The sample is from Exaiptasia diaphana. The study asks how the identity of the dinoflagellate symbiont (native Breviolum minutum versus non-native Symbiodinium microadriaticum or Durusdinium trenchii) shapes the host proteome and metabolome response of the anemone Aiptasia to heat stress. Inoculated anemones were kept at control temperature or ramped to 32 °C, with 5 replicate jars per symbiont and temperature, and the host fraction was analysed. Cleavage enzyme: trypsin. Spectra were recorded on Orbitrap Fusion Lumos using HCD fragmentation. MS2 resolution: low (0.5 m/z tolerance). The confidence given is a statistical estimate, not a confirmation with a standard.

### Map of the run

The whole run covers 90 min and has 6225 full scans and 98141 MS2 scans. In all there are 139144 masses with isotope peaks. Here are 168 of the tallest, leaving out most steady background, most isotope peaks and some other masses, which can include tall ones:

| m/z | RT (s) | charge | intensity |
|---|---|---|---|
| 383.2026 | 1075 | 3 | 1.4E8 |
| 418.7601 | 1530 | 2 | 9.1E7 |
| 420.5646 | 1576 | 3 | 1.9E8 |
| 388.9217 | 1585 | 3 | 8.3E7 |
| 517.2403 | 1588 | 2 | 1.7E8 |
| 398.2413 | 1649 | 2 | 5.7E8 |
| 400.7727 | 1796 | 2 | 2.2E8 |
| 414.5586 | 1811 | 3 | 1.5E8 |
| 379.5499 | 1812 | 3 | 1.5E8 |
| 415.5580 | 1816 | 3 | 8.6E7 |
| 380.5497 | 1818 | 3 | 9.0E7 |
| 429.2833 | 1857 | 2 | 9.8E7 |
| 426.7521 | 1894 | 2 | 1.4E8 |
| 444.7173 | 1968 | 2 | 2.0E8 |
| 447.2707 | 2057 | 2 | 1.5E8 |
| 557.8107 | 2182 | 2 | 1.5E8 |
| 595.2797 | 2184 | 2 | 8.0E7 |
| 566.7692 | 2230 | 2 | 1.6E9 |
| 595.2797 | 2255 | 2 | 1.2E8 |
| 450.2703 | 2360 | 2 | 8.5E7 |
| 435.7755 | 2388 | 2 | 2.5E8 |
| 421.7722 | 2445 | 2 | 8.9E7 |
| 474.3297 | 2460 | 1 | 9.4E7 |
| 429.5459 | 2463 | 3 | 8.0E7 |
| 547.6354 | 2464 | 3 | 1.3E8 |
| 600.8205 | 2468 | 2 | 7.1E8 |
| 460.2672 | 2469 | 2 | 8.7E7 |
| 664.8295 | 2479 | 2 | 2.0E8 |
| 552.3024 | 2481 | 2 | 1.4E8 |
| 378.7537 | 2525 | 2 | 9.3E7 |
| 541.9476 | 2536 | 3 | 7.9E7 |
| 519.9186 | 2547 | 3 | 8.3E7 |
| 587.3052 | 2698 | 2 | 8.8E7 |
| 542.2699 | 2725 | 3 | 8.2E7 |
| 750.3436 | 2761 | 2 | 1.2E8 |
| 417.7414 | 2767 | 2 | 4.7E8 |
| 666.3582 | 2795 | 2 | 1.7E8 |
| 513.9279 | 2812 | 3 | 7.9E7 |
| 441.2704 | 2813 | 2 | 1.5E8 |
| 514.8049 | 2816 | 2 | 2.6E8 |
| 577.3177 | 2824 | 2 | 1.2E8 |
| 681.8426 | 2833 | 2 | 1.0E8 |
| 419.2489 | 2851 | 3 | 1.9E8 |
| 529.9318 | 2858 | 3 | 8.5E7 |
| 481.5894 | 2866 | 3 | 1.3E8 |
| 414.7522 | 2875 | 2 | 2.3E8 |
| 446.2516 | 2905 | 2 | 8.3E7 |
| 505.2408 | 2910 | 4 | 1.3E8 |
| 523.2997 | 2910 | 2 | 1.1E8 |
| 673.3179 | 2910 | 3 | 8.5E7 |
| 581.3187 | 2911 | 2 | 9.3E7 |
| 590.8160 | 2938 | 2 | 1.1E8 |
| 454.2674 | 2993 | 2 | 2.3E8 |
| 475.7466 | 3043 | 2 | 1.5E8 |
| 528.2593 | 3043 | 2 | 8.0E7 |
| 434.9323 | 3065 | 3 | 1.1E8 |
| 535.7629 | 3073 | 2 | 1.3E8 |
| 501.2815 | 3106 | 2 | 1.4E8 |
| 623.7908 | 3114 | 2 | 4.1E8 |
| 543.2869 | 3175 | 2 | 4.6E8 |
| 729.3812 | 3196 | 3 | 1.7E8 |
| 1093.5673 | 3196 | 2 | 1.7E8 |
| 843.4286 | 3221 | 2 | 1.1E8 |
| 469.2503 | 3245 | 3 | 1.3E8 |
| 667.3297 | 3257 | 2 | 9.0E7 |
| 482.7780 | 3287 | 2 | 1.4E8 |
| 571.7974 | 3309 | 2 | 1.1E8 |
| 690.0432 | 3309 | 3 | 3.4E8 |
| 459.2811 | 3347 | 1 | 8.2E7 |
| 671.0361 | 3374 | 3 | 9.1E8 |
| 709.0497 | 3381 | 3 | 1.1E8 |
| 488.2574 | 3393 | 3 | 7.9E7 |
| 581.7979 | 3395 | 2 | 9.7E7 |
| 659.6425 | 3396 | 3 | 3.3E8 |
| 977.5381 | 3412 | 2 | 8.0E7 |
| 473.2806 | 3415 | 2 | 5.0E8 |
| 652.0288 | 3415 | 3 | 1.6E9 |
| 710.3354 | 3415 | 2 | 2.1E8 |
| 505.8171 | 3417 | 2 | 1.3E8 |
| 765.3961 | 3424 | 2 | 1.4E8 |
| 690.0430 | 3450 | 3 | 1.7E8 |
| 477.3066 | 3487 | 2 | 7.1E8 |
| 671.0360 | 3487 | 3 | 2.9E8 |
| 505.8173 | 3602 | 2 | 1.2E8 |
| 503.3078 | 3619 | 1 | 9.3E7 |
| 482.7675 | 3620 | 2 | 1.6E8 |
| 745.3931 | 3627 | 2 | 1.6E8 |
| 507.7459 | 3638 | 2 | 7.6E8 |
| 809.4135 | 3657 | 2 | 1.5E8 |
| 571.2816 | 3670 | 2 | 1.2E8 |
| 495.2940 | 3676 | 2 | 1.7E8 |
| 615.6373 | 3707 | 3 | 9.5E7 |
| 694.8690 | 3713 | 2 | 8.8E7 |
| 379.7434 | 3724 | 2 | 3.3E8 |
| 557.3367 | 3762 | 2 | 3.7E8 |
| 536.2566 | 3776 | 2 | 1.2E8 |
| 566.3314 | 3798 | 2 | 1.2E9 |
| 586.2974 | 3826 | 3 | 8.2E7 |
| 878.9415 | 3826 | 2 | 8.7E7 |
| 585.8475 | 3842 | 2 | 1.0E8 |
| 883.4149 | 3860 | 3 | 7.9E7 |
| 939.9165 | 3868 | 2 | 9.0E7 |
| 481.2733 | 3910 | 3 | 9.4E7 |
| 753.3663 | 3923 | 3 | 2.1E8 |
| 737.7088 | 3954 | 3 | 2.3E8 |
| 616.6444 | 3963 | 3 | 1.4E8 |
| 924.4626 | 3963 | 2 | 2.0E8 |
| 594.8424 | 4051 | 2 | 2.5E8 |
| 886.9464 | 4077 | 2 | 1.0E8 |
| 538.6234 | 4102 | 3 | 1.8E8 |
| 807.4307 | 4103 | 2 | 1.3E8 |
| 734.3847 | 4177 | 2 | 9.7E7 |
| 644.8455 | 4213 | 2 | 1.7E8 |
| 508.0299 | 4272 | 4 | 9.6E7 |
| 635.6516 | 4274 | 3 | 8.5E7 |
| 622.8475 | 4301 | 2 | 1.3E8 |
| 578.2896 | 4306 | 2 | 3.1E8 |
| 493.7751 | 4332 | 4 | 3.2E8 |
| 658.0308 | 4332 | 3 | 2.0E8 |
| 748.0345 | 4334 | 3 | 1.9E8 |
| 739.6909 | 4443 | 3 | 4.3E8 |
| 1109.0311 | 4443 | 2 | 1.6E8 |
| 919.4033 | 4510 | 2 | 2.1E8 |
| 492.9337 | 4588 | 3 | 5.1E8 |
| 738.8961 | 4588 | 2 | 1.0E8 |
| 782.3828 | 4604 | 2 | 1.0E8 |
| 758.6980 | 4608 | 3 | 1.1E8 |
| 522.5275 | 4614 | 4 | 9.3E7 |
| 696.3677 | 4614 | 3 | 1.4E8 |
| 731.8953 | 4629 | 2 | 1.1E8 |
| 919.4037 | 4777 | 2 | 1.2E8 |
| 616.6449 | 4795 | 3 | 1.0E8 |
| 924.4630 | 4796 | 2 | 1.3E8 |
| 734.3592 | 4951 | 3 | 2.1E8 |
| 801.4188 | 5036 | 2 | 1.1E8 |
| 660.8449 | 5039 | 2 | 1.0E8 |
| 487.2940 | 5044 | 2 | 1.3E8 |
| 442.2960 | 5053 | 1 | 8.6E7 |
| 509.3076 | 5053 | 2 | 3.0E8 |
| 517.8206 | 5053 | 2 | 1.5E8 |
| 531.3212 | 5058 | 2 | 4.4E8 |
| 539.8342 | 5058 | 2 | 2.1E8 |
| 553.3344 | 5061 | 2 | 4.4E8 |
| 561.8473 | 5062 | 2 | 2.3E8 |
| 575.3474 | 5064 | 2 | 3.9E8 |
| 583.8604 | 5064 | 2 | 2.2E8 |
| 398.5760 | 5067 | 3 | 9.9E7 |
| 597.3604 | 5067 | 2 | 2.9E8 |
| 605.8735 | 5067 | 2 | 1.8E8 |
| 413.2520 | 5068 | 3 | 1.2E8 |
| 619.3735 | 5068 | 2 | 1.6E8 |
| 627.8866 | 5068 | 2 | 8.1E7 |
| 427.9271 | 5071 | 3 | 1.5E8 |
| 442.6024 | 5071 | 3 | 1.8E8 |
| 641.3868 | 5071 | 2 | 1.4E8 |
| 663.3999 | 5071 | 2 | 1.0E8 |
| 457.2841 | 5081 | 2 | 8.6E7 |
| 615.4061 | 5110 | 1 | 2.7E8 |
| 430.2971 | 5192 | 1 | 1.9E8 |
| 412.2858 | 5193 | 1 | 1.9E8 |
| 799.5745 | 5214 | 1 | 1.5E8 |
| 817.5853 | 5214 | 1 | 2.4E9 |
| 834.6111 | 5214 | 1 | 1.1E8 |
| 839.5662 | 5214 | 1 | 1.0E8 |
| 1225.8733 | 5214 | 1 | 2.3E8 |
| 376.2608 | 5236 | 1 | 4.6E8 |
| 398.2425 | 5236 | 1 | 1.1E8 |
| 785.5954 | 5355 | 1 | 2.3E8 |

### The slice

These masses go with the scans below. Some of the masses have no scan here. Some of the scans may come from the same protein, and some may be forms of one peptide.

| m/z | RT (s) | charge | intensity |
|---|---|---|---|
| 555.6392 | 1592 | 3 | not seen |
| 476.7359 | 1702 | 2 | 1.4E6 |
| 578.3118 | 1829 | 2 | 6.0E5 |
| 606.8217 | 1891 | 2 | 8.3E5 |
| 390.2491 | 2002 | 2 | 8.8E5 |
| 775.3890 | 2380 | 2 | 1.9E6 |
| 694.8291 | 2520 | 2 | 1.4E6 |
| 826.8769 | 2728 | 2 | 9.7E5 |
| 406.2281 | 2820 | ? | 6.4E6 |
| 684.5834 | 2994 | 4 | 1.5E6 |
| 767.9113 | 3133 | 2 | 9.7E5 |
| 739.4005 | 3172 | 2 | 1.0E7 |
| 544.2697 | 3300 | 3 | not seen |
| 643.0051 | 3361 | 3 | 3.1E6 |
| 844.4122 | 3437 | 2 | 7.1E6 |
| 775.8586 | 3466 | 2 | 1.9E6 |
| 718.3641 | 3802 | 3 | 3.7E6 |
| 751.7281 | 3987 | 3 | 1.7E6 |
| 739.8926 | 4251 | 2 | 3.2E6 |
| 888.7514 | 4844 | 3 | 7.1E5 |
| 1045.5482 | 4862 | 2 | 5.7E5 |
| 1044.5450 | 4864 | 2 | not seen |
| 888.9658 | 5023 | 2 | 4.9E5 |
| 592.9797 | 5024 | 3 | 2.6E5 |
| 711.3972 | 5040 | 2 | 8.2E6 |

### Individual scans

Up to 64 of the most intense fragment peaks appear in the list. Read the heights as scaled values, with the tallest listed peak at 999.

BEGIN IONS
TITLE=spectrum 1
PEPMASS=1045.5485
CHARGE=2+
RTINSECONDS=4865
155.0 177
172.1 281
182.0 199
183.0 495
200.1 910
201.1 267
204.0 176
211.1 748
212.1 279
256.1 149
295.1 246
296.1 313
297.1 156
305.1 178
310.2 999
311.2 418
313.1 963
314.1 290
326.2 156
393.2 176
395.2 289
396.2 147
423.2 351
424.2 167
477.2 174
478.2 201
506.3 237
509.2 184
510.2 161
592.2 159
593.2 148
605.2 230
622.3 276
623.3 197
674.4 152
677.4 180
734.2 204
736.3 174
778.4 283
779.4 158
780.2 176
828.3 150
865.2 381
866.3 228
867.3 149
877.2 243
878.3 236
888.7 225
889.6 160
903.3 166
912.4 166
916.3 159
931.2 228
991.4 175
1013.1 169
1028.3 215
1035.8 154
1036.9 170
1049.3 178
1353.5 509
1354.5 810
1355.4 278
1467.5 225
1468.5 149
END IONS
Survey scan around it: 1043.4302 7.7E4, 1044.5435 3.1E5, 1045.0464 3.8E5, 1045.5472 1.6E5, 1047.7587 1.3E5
Ion assignments: b3 = 313.1; b2 = 200.1; y12 = 1353.5; b2-NH3 = 183.0; y8 = 865.2; b3-NH3 = 296.1; y7 = 778.4; a2 = 172.1; b6 = 622.3; b3-H2O = 295.1; b5-NH3 = 506.3; y8 iso1 = 866.3; y16++ = 888.7; y9 = 1028.3; b2-H2O = 182.0; y12++ = 677.4; y3 = 305.1; b4-NH3 = 393.2; y2 = 204.0; y5 = 477.2; y6 = 592.2; y7 iso1 = 779.4
Call: QAIPLVLPNNYSWDATTGK as its M+2 isotope (prob. 99%)

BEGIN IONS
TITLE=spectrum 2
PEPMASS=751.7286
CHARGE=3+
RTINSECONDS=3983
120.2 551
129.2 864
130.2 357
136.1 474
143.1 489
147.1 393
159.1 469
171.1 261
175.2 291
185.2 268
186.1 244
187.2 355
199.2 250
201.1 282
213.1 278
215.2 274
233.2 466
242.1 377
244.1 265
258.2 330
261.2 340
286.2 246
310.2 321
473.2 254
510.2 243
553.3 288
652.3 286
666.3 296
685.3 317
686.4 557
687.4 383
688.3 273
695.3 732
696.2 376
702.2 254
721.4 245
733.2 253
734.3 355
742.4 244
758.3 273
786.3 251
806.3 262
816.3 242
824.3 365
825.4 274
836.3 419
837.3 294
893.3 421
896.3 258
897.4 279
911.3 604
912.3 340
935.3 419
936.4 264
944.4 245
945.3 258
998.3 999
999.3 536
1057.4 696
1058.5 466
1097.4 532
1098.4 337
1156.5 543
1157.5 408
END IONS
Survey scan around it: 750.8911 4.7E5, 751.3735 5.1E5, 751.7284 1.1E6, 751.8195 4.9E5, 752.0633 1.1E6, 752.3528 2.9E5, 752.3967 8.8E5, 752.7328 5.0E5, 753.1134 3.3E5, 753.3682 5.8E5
Ion assignments: y9 = 998.3; y6 = 695.3; b9 = 1057.4; y8 = 911.3; b10 = 1156.5; y9 iso1 = 999.3; y10 = 1097.4; immonium Y = 136.1; b9 iso1 = 1058.5; a2 = 233.2; b10 iso1 = 1157.5; y1 = 147.1; y6 iso1 = 696.2; y7 = 824.3; y8 iso1 = 912.3; b2 = 261.2; y10 iso1 = 1098.4; y2 = 310.2; y7-H2O = 806.3; b4-H2O or b8++ = 473.2; b8 = 944.4; y4 = 510.2
Call: IFETLKPDLVVSSEGQAEYK (prob. 99%)

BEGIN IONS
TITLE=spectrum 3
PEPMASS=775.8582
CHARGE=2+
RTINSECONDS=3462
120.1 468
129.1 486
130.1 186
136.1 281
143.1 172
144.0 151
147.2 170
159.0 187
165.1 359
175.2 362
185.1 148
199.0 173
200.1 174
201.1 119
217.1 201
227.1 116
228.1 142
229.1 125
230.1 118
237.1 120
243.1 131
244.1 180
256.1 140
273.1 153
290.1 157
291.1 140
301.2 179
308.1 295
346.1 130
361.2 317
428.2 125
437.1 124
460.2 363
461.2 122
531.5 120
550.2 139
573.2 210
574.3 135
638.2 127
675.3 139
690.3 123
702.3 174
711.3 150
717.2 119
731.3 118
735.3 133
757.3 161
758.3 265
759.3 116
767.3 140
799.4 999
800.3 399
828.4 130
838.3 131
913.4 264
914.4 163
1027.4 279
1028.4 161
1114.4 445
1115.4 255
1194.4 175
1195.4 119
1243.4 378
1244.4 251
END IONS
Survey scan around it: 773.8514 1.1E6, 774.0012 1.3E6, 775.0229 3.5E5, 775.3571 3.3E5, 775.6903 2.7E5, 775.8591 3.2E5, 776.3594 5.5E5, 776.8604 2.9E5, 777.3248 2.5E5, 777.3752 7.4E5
Ion assignments: y6 = 799.4; y9 = 1114.4; y6 iso1 = 800.3; y10 = 1243.4; y3 = 460.2; y1 = 175.2; y2 = 361.2; b2 = 308.1; y8 = 1027.4; y7 = 913.4; y9 iso1 = 1115.4; y10 iso1 = 1244.4; y4 = 573.2; immonium W = 159.0; y5 = 702.3; y7 iso1 = 914.4; y8 iso1 = 1028.4; b2-H2O = 290.1; b5 = 638.2; b3 = 437.1; y3 iso1 = 461.2
Call: FC(+57.02)ESNNPEIVWR (prob. 99%)

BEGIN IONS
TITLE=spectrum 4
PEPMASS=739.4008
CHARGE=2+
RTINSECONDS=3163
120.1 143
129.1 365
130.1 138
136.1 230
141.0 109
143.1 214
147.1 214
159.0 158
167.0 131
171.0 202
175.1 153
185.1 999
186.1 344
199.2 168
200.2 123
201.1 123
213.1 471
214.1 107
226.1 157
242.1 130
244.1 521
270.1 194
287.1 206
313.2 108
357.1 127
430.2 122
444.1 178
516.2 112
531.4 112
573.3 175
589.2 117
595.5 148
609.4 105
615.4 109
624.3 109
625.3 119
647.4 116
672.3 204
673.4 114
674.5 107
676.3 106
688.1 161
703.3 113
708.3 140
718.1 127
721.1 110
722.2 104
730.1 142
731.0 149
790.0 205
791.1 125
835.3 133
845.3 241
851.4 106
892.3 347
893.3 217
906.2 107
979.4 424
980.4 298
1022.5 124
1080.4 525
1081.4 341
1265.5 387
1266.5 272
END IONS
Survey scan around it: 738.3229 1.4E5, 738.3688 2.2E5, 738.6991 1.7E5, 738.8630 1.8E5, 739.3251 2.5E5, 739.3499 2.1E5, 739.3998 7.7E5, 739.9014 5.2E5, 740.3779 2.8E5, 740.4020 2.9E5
Ion assignments: a2 = 185.1; y10 = 1080.4; y2 = 244.1; b2 = 213.1; y9 = 979.4; y12 = 1265.5; y1-H2O = 129.1; y8 = 892.3; y10 iso1 = 1081.4; y9 iso1 = 980.4; y12 iso1 = 1266.5; immonium Y = 136.1; y8 iso1 = 893.3; y1 = 147.1; y6 = 672.3; b3 = 270.1; y4 = 444.1; y5 = 573.3; y2-H2O = 226.1; y7 = 835.3; a3 = 242.1; y3 = 357.1; b7-H2O = 625.3; y6 iso1 = 673.4
Call: LVGQTSGYVESLPK (prob. 99%)

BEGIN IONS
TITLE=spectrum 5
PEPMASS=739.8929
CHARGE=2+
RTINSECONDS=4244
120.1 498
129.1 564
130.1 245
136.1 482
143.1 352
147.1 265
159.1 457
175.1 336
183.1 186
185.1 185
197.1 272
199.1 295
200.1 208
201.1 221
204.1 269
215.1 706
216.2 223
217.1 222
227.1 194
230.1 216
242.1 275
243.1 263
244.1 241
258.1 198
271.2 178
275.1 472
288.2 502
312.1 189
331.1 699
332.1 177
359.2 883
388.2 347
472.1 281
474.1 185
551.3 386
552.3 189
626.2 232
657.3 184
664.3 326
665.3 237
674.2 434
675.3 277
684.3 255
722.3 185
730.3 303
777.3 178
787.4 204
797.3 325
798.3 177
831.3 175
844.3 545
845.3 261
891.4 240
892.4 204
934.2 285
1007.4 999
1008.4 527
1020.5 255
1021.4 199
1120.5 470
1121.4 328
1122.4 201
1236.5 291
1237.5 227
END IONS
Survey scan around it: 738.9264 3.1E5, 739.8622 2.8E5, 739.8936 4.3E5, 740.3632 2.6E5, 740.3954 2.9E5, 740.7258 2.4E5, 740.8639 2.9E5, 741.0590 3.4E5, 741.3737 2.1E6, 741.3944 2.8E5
Ion assignments: a2 = 215.1; y1-H2O = 129.1; immonium Y = 136.1; y3 = 275.1; y5 = 551.3; y4 = 388.2; y6 = 664.3; y11 = 1236.5; y2 = 204.1; y1 = 147.1; b2 = 243.1; b6-H2O = 684.3; y9 = 1020.5; y8 = 891.4; y11 iso1 = 1237.5; a7 = 787.4; y9 iso1 = 1021.4; y3-NH3 = 258.1; y5 iso1 = 552.3; b3-H2O = 312.1; y7 = 777.3
Call: ELSEENLLYIAGK (prob. 99%)

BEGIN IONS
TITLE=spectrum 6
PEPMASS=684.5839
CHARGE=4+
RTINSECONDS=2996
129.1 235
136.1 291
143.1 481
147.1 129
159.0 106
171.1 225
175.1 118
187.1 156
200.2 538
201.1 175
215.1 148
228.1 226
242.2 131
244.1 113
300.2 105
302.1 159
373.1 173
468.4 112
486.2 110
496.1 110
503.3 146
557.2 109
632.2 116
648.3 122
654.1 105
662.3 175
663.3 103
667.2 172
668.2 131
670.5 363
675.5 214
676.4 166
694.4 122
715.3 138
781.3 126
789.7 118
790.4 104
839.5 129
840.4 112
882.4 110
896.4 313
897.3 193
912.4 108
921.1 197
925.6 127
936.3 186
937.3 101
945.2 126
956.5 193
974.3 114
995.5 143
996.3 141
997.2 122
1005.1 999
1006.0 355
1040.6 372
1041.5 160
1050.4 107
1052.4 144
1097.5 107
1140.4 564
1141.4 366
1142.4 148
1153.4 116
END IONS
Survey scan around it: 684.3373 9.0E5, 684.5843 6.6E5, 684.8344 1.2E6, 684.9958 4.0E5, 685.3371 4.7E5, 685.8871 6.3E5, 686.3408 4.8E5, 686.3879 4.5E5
Ion assignments: y18++ = 1005.1; a2 = 143.1; y19++ = 1040.6; y18+++ = 670.5; immonium Y = 136.1; b2 = 171.1; y16++ = 921.1; y17++ or y9-H2O = 956.5; y4 = 503.3; y6 = 715.3; b3 = 242.2; y15++ = 839.5; y1 = 175.1; y9 = 974.3; y4-NH3 = 486.2
Call: AVADDALAPAYVSNHHEGTTPDSLQR (prob. 90%)

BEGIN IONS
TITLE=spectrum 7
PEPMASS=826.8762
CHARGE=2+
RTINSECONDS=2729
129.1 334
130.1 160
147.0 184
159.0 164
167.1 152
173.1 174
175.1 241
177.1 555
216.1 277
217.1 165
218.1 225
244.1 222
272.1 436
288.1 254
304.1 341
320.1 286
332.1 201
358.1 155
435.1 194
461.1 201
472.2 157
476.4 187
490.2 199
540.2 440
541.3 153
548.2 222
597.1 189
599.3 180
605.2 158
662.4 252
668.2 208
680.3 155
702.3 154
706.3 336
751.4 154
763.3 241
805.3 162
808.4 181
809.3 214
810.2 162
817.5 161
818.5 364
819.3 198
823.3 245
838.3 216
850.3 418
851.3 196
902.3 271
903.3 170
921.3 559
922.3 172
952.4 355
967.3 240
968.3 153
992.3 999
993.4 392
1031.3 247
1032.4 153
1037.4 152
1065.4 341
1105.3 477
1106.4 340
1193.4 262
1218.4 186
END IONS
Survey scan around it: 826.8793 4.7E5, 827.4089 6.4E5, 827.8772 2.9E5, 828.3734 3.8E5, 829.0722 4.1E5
Ion assignments: y10 = 992.3; y9 = 921.3; y11 = 1105.3; y8 = 850.3; y10 iso1 = 993.4; y2 = 304.1; y11 iso1 = 1106.4; b3 = 288.1; y6 = 662.4; y7 = 763.3; y1 = 175.1; b5 = 548.2; y9++ = 461.1; y8 iso1 = 851.3; b4 = 435.1; y9 iso1 = 922.3; y5 = 605.2
Call: SEAM(+15.99)LLAASTGEGDER (prob. 99%)

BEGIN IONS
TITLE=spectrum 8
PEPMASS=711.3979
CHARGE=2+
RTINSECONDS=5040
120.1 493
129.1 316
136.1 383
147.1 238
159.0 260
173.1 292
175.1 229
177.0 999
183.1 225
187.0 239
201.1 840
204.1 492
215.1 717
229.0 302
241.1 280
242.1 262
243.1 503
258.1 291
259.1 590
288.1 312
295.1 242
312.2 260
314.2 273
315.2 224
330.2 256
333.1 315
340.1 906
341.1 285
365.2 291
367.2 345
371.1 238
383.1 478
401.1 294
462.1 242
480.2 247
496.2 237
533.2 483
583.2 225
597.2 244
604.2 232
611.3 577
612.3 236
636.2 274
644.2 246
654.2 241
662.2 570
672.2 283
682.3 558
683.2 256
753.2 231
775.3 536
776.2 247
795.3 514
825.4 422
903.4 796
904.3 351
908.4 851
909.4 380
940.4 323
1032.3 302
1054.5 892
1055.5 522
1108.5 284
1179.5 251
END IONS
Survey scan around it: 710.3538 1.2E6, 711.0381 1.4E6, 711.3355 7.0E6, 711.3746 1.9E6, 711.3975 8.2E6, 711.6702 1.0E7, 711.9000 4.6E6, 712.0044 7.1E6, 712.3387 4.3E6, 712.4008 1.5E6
Ion assignments: y8 = 908.4; a2 = 215.1; y6 = 682.3; y7 = 795.3; b2 = 243.1; y2 = 204.1; b4-H2O = 383.1; immonium Y = 136.1; y8 iso1 = 909.4; y3 = 367.2; y1-H2O = 129.1; b4 = 401.1; y10 = 1108.5; b3 = 314.2; y6 iso1 = 683.2; y11 = 1179.5; y4 = 480.2; y4-H2O = 462.1; y2-NH3 = 187.0; y1 = 147.1; b5-H2O = 496.2
Call: ELASILISDLYGK (prob. 99%)

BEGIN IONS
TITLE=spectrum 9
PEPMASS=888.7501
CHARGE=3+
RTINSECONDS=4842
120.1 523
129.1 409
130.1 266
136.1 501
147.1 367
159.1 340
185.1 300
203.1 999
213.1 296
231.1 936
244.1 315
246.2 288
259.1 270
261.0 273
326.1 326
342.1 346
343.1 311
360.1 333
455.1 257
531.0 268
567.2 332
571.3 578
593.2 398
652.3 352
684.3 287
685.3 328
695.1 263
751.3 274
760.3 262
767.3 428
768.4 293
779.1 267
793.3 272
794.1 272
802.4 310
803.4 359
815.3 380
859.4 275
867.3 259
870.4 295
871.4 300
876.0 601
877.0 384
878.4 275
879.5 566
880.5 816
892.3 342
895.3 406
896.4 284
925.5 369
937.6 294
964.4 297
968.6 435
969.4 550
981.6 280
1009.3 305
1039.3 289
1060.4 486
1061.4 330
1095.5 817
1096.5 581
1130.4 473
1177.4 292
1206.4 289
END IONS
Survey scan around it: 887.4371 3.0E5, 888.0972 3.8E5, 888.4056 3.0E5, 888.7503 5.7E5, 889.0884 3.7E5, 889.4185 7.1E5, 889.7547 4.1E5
Ion assignments: a2 = 203.1; b2 = 231.1; y9 = 1095.5; y14++ = 876.0; y9 iso1 = 1096.5; immonium F = 120.1; immonium Y = 136.1; y6 = 767.3; y1-H2O = 129.1; y7 = 895.3; b8 = 815.3; y15++ = 925.5; y1 = 147.1; y5 = 652.3; b3-H2O = 342.1; b3 = 360.1; y13++ = 802.4; b2-H2O = 213.1; y17++ = 1039.3; y7-NH3 = 878.4; b5 or b10++ = 531.0; y14-NH3++ or y14-H2O++ = 867.3
Call: TEENGGNLVFTDYESLQDTFEKK (prob. 99%)

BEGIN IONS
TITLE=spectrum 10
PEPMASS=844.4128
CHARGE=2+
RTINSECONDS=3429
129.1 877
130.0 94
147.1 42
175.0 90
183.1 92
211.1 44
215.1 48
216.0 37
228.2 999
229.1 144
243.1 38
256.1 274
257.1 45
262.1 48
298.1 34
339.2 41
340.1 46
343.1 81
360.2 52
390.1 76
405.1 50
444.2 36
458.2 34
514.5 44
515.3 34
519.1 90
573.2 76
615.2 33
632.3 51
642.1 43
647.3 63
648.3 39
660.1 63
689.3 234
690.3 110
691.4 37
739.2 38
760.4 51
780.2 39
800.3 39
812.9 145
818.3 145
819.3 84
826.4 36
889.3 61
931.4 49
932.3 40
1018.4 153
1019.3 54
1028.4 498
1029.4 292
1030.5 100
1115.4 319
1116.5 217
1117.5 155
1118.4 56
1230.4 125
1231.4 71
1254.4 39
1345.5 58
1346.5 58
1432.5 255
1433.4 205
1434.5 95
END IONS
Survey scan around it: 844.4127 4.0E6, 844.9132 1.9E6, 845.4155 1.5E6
Ion assignments: a2 = 228.2; a1 = 129.1; y9 = 1028.4; y10 = 1115.4; y9 iso1 = 1029.4; b2 = 256.1; y13 = 1432.5; y6 = 689.3; y10 iso1 = 1116.5; y13 iso1 = 1433.4; y7 = 818.3; y11 = 1230.4; y6 iso1 = 690.3; y1 = 175.0; y4 = 519.1; y7 iso1 = 819.3; b3 = 343.1; b5 = 573.2; y3 = 390.1; y11 iso1 = 1231.4; b6 = 660.1; y12 = 1345.5; y12 iso1 = 1346.5; y5 = 632.3; y8 = 931.4; y2 = 262.1; b6-H2O = 642.1; y7-H2O = 800.3; b7-H2O = 739.2; b4 = 458.2; y5-NH3 = 615.2
Call: (+57.02)-VVSDDSPIEGLEQSR (prob. 70%)

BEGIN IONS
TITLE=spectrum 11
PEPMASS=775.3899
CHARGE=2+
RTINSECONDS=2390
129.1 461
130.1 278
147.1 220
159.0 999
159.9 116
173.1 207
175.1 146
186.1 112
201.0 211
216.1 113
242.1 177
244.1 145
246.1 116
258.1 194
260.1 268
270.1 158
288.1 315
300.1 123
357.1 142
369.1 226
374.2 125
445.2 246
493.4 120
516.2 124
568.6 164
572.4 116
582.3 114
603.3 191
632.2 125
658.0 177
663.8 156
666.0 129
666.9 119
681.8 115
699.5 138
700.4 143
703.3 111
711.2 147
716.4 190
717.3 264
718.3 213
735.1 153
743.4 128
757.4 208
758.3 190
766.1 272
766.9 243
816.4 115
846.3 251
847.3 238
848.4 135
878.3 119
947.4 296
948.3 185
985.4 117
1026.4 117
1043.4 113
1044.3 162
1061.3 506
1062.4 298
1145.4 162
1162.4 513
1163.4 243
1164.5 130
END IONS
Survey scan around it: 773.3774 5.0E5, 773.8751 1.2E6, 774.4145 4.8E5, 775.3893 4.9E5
Ion assignments: immonium W = 159.0; y11 = 1162.4; y10 = 1061.3; y1-H2O = 129.1; y10 iso1 = 1062.4; y9 = 947.4; p-H2O++ = 766.1; y7 = 717.3; y8 = 846.3; y4 = 445.2; y11 iso1 = 1163.4; b3-H2O = 369.1; y1 = 147.1; b2 = 201.0; a2 = 173.1; y6 = 603.3; y9 iso1 = 948.3; y11-NH3 = 1145.4; y10-NH3 = 1044.3; y3-NH3 = 357.1; y3 = 374.2; y5 = 516.2; y2 = 246.1; y10-H2O = 1043.4; b6 = 703.3
Call: VTWTNTENSAAQVK as its M+1 isotope (prob. 99%)

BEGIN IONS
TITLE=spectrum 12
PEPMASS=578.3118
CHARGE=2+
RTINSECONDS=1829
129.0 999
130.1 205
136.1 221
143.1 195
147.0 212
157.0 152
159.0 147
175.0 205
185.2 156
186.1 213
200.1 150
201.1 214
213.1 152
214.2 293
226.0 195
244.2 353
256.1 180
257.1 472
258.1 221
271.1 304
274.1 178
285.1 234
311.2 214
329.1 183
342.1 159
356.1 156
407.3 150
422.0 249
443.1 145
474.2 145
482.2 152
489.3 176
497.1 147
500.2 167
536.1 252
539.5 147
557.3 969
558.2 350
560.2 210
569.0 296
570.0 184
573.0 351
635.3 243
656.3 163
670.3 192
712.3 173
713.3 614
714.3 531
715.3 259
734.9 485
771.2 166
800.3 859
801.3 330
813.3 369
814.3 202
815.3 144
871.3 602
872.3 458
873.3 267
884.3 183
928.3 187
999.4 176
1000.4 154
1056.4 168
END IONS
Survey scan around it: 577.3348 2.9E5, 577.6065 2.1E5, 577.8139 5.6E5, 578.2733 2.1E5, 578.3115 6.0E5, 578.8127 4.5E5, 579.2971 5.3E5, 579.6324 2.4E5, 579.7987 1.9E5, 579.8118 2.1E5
Ion assignments: a2 = 129.0; y5 = 557.3; y8 = 800.3; y7 = 713.3; y9 = 871.3; a4 or y2-NH3 = 257.1; y5 iso1 = 558.2; y8 iso1 = 801.3; b3 = 214.2; b4 = 285.1; a3 = 186.1; y1 = 175.0; y2-H2O = 256.1; y2 = 274.1; y11 = 999.4; y12 = 1056.4; b7 = 500.2; y6 = 656.3; b5 = 356.1; b2 = 157.0; b7-H2O = 482.2; b6 = 443.1
Call: VGGAASGVPGEVR (prob. 99%)

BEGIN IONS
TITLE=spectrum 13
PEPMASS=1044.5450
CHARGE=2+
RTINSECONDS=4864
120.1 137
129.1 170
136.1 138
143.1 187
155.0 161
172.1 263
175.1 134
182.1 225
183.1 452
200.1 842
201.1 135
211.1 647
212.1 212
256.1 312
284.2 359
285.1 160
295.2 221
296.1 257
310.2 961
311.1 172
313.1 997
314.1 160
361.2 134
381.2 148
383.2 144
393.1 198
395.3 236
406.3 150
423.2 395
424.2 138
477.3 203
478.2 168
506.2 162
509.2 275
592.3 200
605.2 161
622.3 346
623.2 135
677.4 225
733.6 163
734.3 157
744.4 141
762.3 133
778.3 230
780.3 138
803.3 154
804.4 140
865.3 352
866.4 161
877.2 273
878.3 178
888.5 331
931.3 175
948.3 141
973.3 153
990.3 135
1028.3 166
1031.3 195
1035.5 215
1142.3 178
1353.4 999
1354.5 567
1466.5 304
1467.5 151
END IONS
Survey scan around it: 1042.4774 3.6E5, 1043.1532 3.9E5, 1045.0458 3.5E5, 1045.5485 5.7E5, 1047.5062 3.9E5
Ion assignments: y12 = 1353.4; b3 = 313.1; b2 = 200.1; y12 iso1 = 1354.5; y8 = 865.3; b6 = 622.3; y16++ = 888.5; y13 = 1466.5; a2 = 172.1; b3-NH3 = 296.1; y7 = 778.3; b2-H2O = 182.1; y12++ = 677.4; b3-H2O = 295.2; p-H2O++ = 1035.5; y5 = 477.3; y6 = 592.3; b4-NH3 = 393.1; y10 = 1142.3; y1-H2O = 129.1; y9 = 1028.3; b5-NH3 = 506.2; b6-NH3 = 605.2; y8 iso1 = 866.4; y13 iso1 = 1467.5; y4 = 406.3; immonium Y = 136.1; b6 iso1 = 623.2
Call: QAIPLVLPNNYSWDATTGK (prob. 99%)

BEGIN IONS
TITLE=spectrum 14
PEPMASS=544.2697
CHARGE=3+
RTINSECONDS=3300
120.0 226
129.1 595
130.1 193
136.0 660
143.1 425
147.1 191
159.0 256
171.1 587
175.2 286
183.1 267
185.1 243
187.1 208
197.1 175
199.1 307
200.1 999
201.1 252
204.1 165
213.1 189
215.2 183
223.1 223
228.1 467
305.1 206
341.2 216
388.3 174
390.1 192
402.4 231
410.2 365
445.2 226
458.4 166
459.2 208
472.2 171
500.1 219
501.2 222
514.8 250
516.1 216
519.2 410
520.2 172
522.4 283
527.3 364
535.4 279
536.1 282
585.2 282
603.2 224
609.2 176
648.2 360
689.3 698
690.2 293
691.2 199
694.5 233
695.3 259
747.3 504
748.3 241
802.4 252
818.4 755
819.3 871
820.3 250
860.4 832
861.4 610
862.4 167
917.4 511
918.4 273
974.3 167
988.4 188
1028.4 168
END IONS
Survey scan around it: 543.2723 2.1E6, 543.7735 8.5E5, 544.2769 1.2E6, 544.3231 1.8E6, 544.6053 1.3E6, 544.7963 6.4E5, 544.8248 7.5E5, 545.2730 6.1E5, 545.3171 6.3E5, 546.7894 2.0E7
Ion assignments: y7 = 818.4; y6 = 689.3; a2 = 171.1; y4 = 519.2; b2 = 199.1; y6 iso1 = 690.2; y1 = 175.2; b6-H2O = 585.2; y9++ = 514.8; b6 = 603.2; y4-H2O = 501.2; b10++ = 500.1; b5 = 516.1; y3 = 390.1; y4 iso1 = 520.2; b9++ = 472.2; y9 = 1028.4
Call: VVSDDSPIEGLEQSR (prob. 99%)

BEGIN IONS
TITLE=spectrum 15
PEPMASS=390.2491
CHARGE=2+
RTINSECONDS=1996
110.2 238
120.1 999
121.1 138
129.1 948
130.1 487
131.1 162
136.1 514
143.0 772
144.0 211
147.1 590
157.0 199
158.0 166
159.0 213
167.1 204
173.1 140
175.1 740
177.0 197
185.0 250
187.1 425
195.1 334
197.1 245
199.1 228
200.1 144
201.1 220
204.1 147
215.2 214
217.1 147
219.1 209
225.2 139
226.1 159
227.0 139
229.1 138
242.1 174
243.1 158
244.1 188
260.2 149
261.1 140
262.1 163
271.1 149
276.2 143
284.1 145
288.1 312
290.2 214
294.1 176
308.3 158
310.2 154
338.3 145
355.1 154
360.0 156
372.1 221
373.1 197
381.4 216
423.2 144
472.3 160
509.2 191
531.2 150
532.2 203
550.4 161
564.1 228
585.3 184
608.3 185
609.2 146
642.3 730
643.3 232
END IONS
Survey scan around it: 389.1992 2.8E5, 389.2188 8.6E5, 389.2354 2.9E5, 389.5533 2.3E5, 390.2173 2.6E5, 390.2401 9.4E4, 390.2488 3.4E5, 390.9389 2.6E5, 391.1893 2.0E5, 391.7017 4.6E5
Ion assignments: y1 = 175.1; y6 = 642.3; b2 = 195.1; y2 = 288.1; y6 iso1 = 643.3; p-H2O++ = 381.4; b3-H2O = 290.2; a2 = 167.1; y1-H2O = 157.0; b2-H2O = 177.0; y5 = 585.3; y4 = 472.3; b3 = 308.3
Call: HGLLALR (prob. 95%)

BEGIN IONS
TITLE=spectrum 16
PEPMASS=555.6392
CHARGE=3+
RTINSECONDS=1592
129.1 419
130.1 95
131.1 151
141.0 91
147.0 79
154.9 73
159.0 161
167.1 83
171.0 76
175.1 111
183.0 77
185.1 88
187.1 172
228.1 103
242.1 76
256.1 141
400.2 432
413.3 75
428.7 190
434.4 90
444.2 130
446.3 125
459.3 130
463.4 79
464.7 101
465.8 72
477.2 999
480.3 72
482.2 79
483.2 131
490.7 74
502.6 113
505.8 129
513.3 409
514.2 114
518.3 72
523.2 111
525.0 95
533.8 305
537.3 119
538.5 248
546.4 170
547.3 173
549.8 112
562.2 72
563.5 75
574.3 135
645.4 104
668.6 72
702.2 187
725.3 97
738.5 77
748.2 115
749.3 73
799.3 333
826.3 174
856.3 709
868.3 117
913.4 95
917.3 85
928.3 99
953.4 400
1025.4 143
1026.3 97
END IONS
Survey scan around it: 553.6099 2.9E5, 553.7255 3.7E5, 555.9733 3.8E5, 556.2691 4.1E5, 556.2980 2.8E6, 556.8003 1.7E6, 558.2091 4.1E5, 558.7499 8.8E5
Ion assignments: y10++ = 513.3; b11-H2O++ = 538.5; b11++ = 547.3; y10 = 1025.4; y4 = 444.2; p-H2O+++ = 549.8; y1 = 175.1; b2 = 228.1; y9++ = 464.7; y9 = 928.3; y10 iso1 = 1026.3
Call: KVTPLTPPDGSKPGDR (prob. 55%)

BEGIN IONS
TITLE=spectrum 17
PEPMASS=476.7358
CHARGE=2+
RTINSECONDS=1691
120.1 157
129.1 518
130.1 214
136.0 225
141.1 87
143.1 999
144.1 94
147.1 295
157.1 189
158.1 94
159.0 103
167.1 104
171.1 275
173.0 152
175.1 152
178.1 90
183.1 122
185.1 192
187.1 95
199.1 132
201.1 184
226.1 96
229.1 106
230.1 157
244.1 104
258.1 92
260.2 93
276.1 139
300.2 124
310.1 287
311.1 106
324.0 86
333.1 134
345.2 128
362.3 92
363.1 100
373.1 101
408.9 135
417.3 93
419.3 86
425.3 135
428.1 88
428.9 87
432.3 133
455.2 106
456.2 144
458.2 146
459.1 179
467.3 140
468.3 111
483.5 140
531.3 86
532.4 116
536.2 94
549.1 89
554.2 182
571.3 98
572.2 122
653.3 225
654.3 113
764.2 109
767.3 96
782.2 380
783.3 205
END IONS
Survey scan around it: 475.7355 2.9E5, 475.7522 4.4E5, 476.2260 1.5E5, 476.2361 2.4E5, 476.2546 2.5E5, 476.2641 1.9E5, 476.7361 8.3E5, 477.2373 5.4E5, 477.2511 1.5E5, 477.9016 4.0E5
Ion assignments: a2 = 143.1; y1-H2O = 129.1; y6 = 782.2; y1 = 147.1; y2 = 310.1; b2 = 171.1; immonium Y = 136.0; y5 = 653.3; y6 iso1 = 783.3; y4 = 554.2; b3 = 300.2; y5 iso1 = 654.3; y4-H2O = 536.2
Call: AVEVEDYK (prob. 95%)

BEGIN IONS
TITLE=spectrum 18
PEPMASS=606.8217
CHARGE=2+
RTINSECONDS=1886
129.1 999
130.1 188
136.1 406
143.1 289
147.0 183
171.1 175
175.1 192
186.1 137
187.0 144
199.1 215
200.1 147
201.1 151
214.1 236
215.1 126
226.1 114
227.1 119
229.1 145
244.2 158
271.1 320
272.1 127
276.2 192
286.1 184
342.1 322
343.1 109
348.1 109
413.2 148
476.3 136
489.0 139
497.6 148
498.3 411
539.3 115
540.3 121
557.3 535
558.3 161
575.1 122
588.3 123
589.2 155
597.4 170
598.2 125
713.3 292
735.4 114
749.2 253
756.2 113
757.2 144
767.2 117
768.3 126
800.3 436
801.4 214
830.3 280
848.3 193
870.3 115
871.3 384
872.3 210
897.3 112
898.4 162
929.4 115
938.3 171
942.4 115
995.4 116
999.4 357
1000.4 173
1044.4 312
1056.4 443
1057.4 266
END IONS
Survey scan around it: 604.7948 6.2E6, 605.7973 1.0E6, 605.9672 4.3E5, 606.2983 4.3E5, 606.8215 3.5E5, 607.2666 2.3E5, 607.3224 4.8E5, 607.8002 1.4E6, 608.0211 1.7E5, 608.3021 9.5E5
Relative to scan 12, the neutral mass is about 57.02 Da heavier. Recurring here: that scan's y1, y5, y7, y8, y9, y11 and y12. Moved by the same mass: scan 12's b2 to 214.1, b3 to 271.1, b4 to 342.1, b5 to 413.2.
Ion assignments: a1 = 129.1; y5 = 557.3; y12 = 1056.4; y8 = 800.3; y9 = 871.3; y11 = 999.4; b4 = 342.1; b3 = 271.1; y7 = 713.3; y12 iso1 = 1057.4; b2 = 214.1; y8 iso1 = 801.4; y9 iso1 = 872.3; y1 = 175.1; y11 iso1 = 1000.4; y5 iso1 = 558.3; b5 = 413.2; a2 = 186.1; y5-NH3 = 540.3; y10 = 942.4; y5-H2O or b7-H2O = 539.3; b9-H2O = 735.4
Call: (+57.02)-VGGAASGVPGEVR (prob. 85%)

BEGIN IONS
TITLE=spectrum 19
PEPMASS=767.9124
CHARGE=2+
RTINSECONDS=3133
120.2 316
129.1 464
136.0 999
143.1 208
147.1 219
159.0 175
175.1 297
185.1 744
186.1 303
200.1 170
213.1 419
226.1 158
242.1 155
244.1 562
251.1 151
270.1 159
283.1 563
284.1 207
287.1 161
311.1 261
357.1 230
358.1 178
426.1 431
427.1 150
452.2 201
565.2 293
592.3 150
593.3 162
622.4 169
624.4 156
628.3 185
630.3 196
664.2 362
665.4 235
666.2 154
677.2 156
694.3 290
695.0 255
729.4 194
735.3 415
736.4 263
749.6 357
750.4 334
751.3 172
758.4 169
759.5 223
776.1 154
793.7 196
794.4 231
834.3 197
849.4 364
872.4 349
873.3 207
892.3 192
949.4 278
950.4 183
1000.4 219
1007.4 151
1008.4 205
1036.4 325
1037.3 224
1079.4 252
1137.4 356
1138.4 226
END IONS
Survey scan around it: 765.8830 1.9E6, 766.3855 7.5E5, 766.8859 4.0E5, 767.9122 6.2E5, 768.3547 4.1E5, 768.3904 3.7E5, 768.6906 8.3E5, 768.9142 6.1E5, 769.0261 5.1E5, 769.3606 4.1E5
Compared with scan 4, the neutral mass is about 57.02 Da heavier. Shared peaks include that scan's b2, b3, y1, y2 and y3. Moved by the same mass: that scan's y5 to 630.3, y6 to 729.4, y7 to 892.3, y8 to 949.4, y9 to 1036.4.
Ion assignments: immonium Y = 136.0; a2 = 185.1; y2 = 244.1; y1-H2O = 129.1; b2 = 213.1; y10 = 1137.4; y9 = 1036.4; y8 = 949.4; y3 = 357.1; y10 iso1 = 1138.4; y9 iso1 = 1037.3; y1 = 147.1; y5 = 630.3; y6 = 729.4; y7 = 892.3; y8 iso1 = 950.4; b3 = 270.1; y2-H2O = 226.1; a3 = 242.1
Call: LVGQTSGYVE(+57.02)SLPK (prob. 75%)

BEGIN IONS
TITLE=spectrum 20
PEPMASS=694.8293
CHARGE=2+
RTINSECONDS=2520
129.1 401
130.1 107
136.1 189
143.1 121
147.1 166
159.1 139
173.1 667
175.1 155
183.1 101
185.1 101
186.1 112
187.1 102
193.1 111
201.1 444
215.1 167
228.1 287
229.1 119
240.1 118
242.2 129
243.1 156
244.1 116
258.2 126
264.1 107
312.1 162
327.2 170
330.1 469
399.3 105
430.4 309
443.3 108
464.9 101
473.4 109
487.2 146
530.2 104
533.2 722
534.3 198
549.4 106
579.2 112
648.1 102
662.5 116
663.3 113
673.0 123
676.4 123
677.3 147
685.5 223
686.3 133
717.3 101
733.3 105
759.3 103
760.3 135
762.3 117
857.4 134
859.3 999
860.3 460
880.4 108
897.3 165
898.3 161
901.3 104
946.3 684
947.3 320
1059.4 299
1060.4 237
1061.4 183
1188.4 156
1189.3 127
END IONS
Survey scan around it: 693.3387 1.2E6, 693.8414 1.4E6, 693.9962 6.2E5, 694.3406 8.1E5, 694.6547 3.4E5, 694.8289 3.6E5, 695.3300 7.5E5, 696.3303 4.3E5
Ion assignments: y7 = 859.3; y4 = 533.2; y8 = 946.3; a2 = 173.1; b3 = 330.1; y7 iso1 = 860.3; b2 = 201.1; y8 iso1 = 947.3; y7++ = 430.4; y9 = 1059.4; y9 iso1 = 1060.4; y4 iso1 = 534.3; b3-H2O = 312.1; y10 = 1188.4; y1 = 175.1; y10 iso1 = 1189.3; y6 = 762.3; b4 = 443.3; b5 = 530.2; y5 = 648.1; b2-H2O = 183.1
Call: SIELSPNDPTC(+57.02)R (prob. 99%)

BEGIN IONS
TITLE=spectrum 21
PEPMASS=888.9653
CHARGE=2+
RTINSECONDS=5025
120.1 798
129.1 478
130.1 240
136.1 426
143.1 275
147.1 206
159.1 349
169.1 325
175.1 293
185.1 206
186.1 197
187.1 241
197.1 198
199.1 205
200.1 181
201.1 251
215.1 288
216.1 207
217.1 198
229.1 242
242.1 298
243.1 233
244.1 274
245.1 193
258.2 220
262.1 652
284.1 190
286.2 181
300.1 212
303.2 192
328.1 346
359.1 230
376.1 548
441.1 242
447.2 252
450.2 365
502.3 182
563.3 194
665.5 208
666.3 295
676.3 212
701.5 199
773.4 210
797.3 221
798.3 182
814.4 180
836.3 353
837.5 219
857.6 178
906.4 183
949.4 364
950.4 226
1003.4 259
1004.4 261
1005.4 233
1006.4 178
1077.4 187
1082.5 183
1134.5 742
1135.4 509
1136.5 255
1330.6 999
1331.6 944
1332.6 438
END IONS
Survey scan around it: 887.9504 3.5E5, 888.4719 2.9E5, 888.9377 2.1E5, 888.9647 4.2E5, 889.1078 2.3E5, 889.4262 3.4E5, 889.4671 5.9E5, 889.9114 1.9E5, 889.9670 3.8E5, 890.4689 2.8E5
Ion assignments: y12 = 1330.6; y12 iso1 = 1331.6; y10 = 1134.5; b2 = 262.1; b3 = 376.1; y10 iso1 = 1135.4; y4 = 450.2; y8 = 949.4; y7 = 836.3; y1 = 175.1; b2-H2O = 244.1; b4 = 447.2; b3-NH3 = 359.1; y8 iso1 = 950.4; y7 iso1 = 837.5; y6 = 676.3; y13++ = 701.5; y5 = 563.3; y3 = 303.2; y9 = 1077.4
Call: FNNAPVGQLC(+57.02)LIFAGR (prob. 99%)

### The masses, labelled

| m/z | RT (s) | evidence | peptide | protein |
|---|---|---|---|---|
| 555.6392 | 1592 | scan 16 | KVTPLTPPDGSKPGDR (uncertain) | Tyrosine--tRNA ligase (A0A913X7R6), if the peptide is right |
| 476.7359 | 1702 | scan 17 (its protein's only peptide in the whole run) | AVEVEDYK | Chromo domain-containing protein (A0A913WR29) (rests on one peptide) |
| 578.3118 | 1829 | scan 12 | VGGAASGVPGEVR | Uncharacterized protein (A0A913YFF4) |
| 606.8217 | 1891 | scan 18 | (+57.02)-VGGAASGVPGEVR | Uncharacterized protein (A0A913YFF4) |
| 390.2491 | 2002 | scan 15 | HGLLALR | Proteasome subunit alpha type (A0A913WPF6) |
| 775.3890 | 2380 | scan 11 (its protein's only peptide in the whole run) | VTWTNTENSAAQVK as its M+1 isotope | Chromo domain-containing protein (A0A913WR29) (rests on one peptide) |
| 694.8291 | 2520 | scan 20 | SIELSPNDPTC(+57.02)R | Regulator of microtubule dynamics protein 1 (A0A913XD98) |
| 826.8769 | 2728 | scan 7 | SEAM(+15.99)LLAASTGEGDER | Tyrosine--tRNA ligase (A0A913X7R6) |
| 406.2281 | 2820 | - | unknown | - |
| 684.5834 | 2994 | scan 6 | AVADDALAPAYVSNHHEGTTPDSLQR | Programmed cell death protein 4 (A0A913XIZ9) |
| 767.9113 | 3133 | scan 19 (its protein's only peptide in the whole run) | LVGQTSGYVE(+57.02)SLPK (uncertain) | Nucleosome assembly protein 1-like 1 (A0A913X693), if the peptide is right (rests on one peptide) |
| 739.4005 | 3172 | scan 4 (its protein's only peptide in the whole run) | LVGQTSGYVESLPK | Nucleosome assembly protein 1-like 1 (A0A913X693) (rests on one peptide) |
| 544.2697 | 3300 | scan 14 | VVSDDSPIEGLEQSR | ADF-H domain-containing protein (A0A913XP02) |
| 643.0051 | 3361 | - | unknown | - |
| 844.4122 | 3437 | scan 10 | (+57.02)-VVSDDSPIEGLEQSR (uncertain) | ADF-H domain-containing protein (A0A913XP02), if the peptide is right |
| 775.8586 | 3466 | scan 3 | FC(+57.02)ESNNPEIVWR | Regulator of microtubule dynamics protein 1 (A0A913XD98) |
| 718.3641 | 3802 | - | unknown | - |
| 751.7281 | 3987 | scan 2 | IFETLKPDLVVSSEGQAEYK | Tyrosine--tRNA ligase (A0A913X7R6) |
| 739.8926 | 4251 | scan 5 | ELSEENLLYIAGK | Signal transducer and activator of transcription (A0A913WWE9) |
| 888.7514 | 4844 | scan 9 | TEENGGNLVFTDYESLQDTFEKK | Tyrosine--tRNA ligase (A0A913X7R6) |
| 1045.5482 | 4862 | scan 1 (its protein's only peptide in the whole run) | QAIPLVLPNNYSWDATTGK as its M+2 isotope | GB1/RHD3-type G domain-containing protein (A0A913Y4C6) (rests on one peptide) |
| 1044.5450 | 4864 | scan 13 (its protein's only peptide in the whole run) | QAIPLVLPNNYSWDATTGK | GB1/RHD3-type G domain-containing protein (A0A913Y4C6) (rests on one peptide) |
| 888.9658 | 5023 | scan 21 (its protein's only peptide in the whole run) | FNNAPVGQLC(+57.02)LIFAGR | Ubiquilin (A0A913XH09) (rests on one peptide) |
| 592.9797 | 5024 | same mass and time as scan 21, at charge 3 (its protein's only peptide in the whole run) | FNNAPVGQLC(+57.02)LIFAGR | Ubiquilin (A0A913XH09) (rests on one peptide) |
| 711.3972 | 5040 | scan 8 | ELASILISDLYGK | Programmed cell death protein 4 (A0A913XIZ9) |

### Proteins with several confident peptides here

- Scans 2, 7 and 9: 3 peptides of Tyrosine--tRNA ligase (A0A913X7R6). These scans cover residues 336-358, 490-505 and 545-564 of its 585 residues. Scan 16 may belong here too.
- Scans 3 and 20: 2 peptides of Regulator of microtubule dynamics protein 1 (A0A913XD98). These scans cover residues 30-41 and 117-128 of its 230 residues.
- Scans 6 and 8: 2 peptides of Programmed cell death protein 4 (A0A913XIZ9). These scans cover residues 182-194 and 233-258 of its 433 residues.
- Scans 11 and 17: 2 peptides of Chromo domain-containing protein (A0A913WR29). These scans cover residues 121-128 and 190-203 of its 205 residues.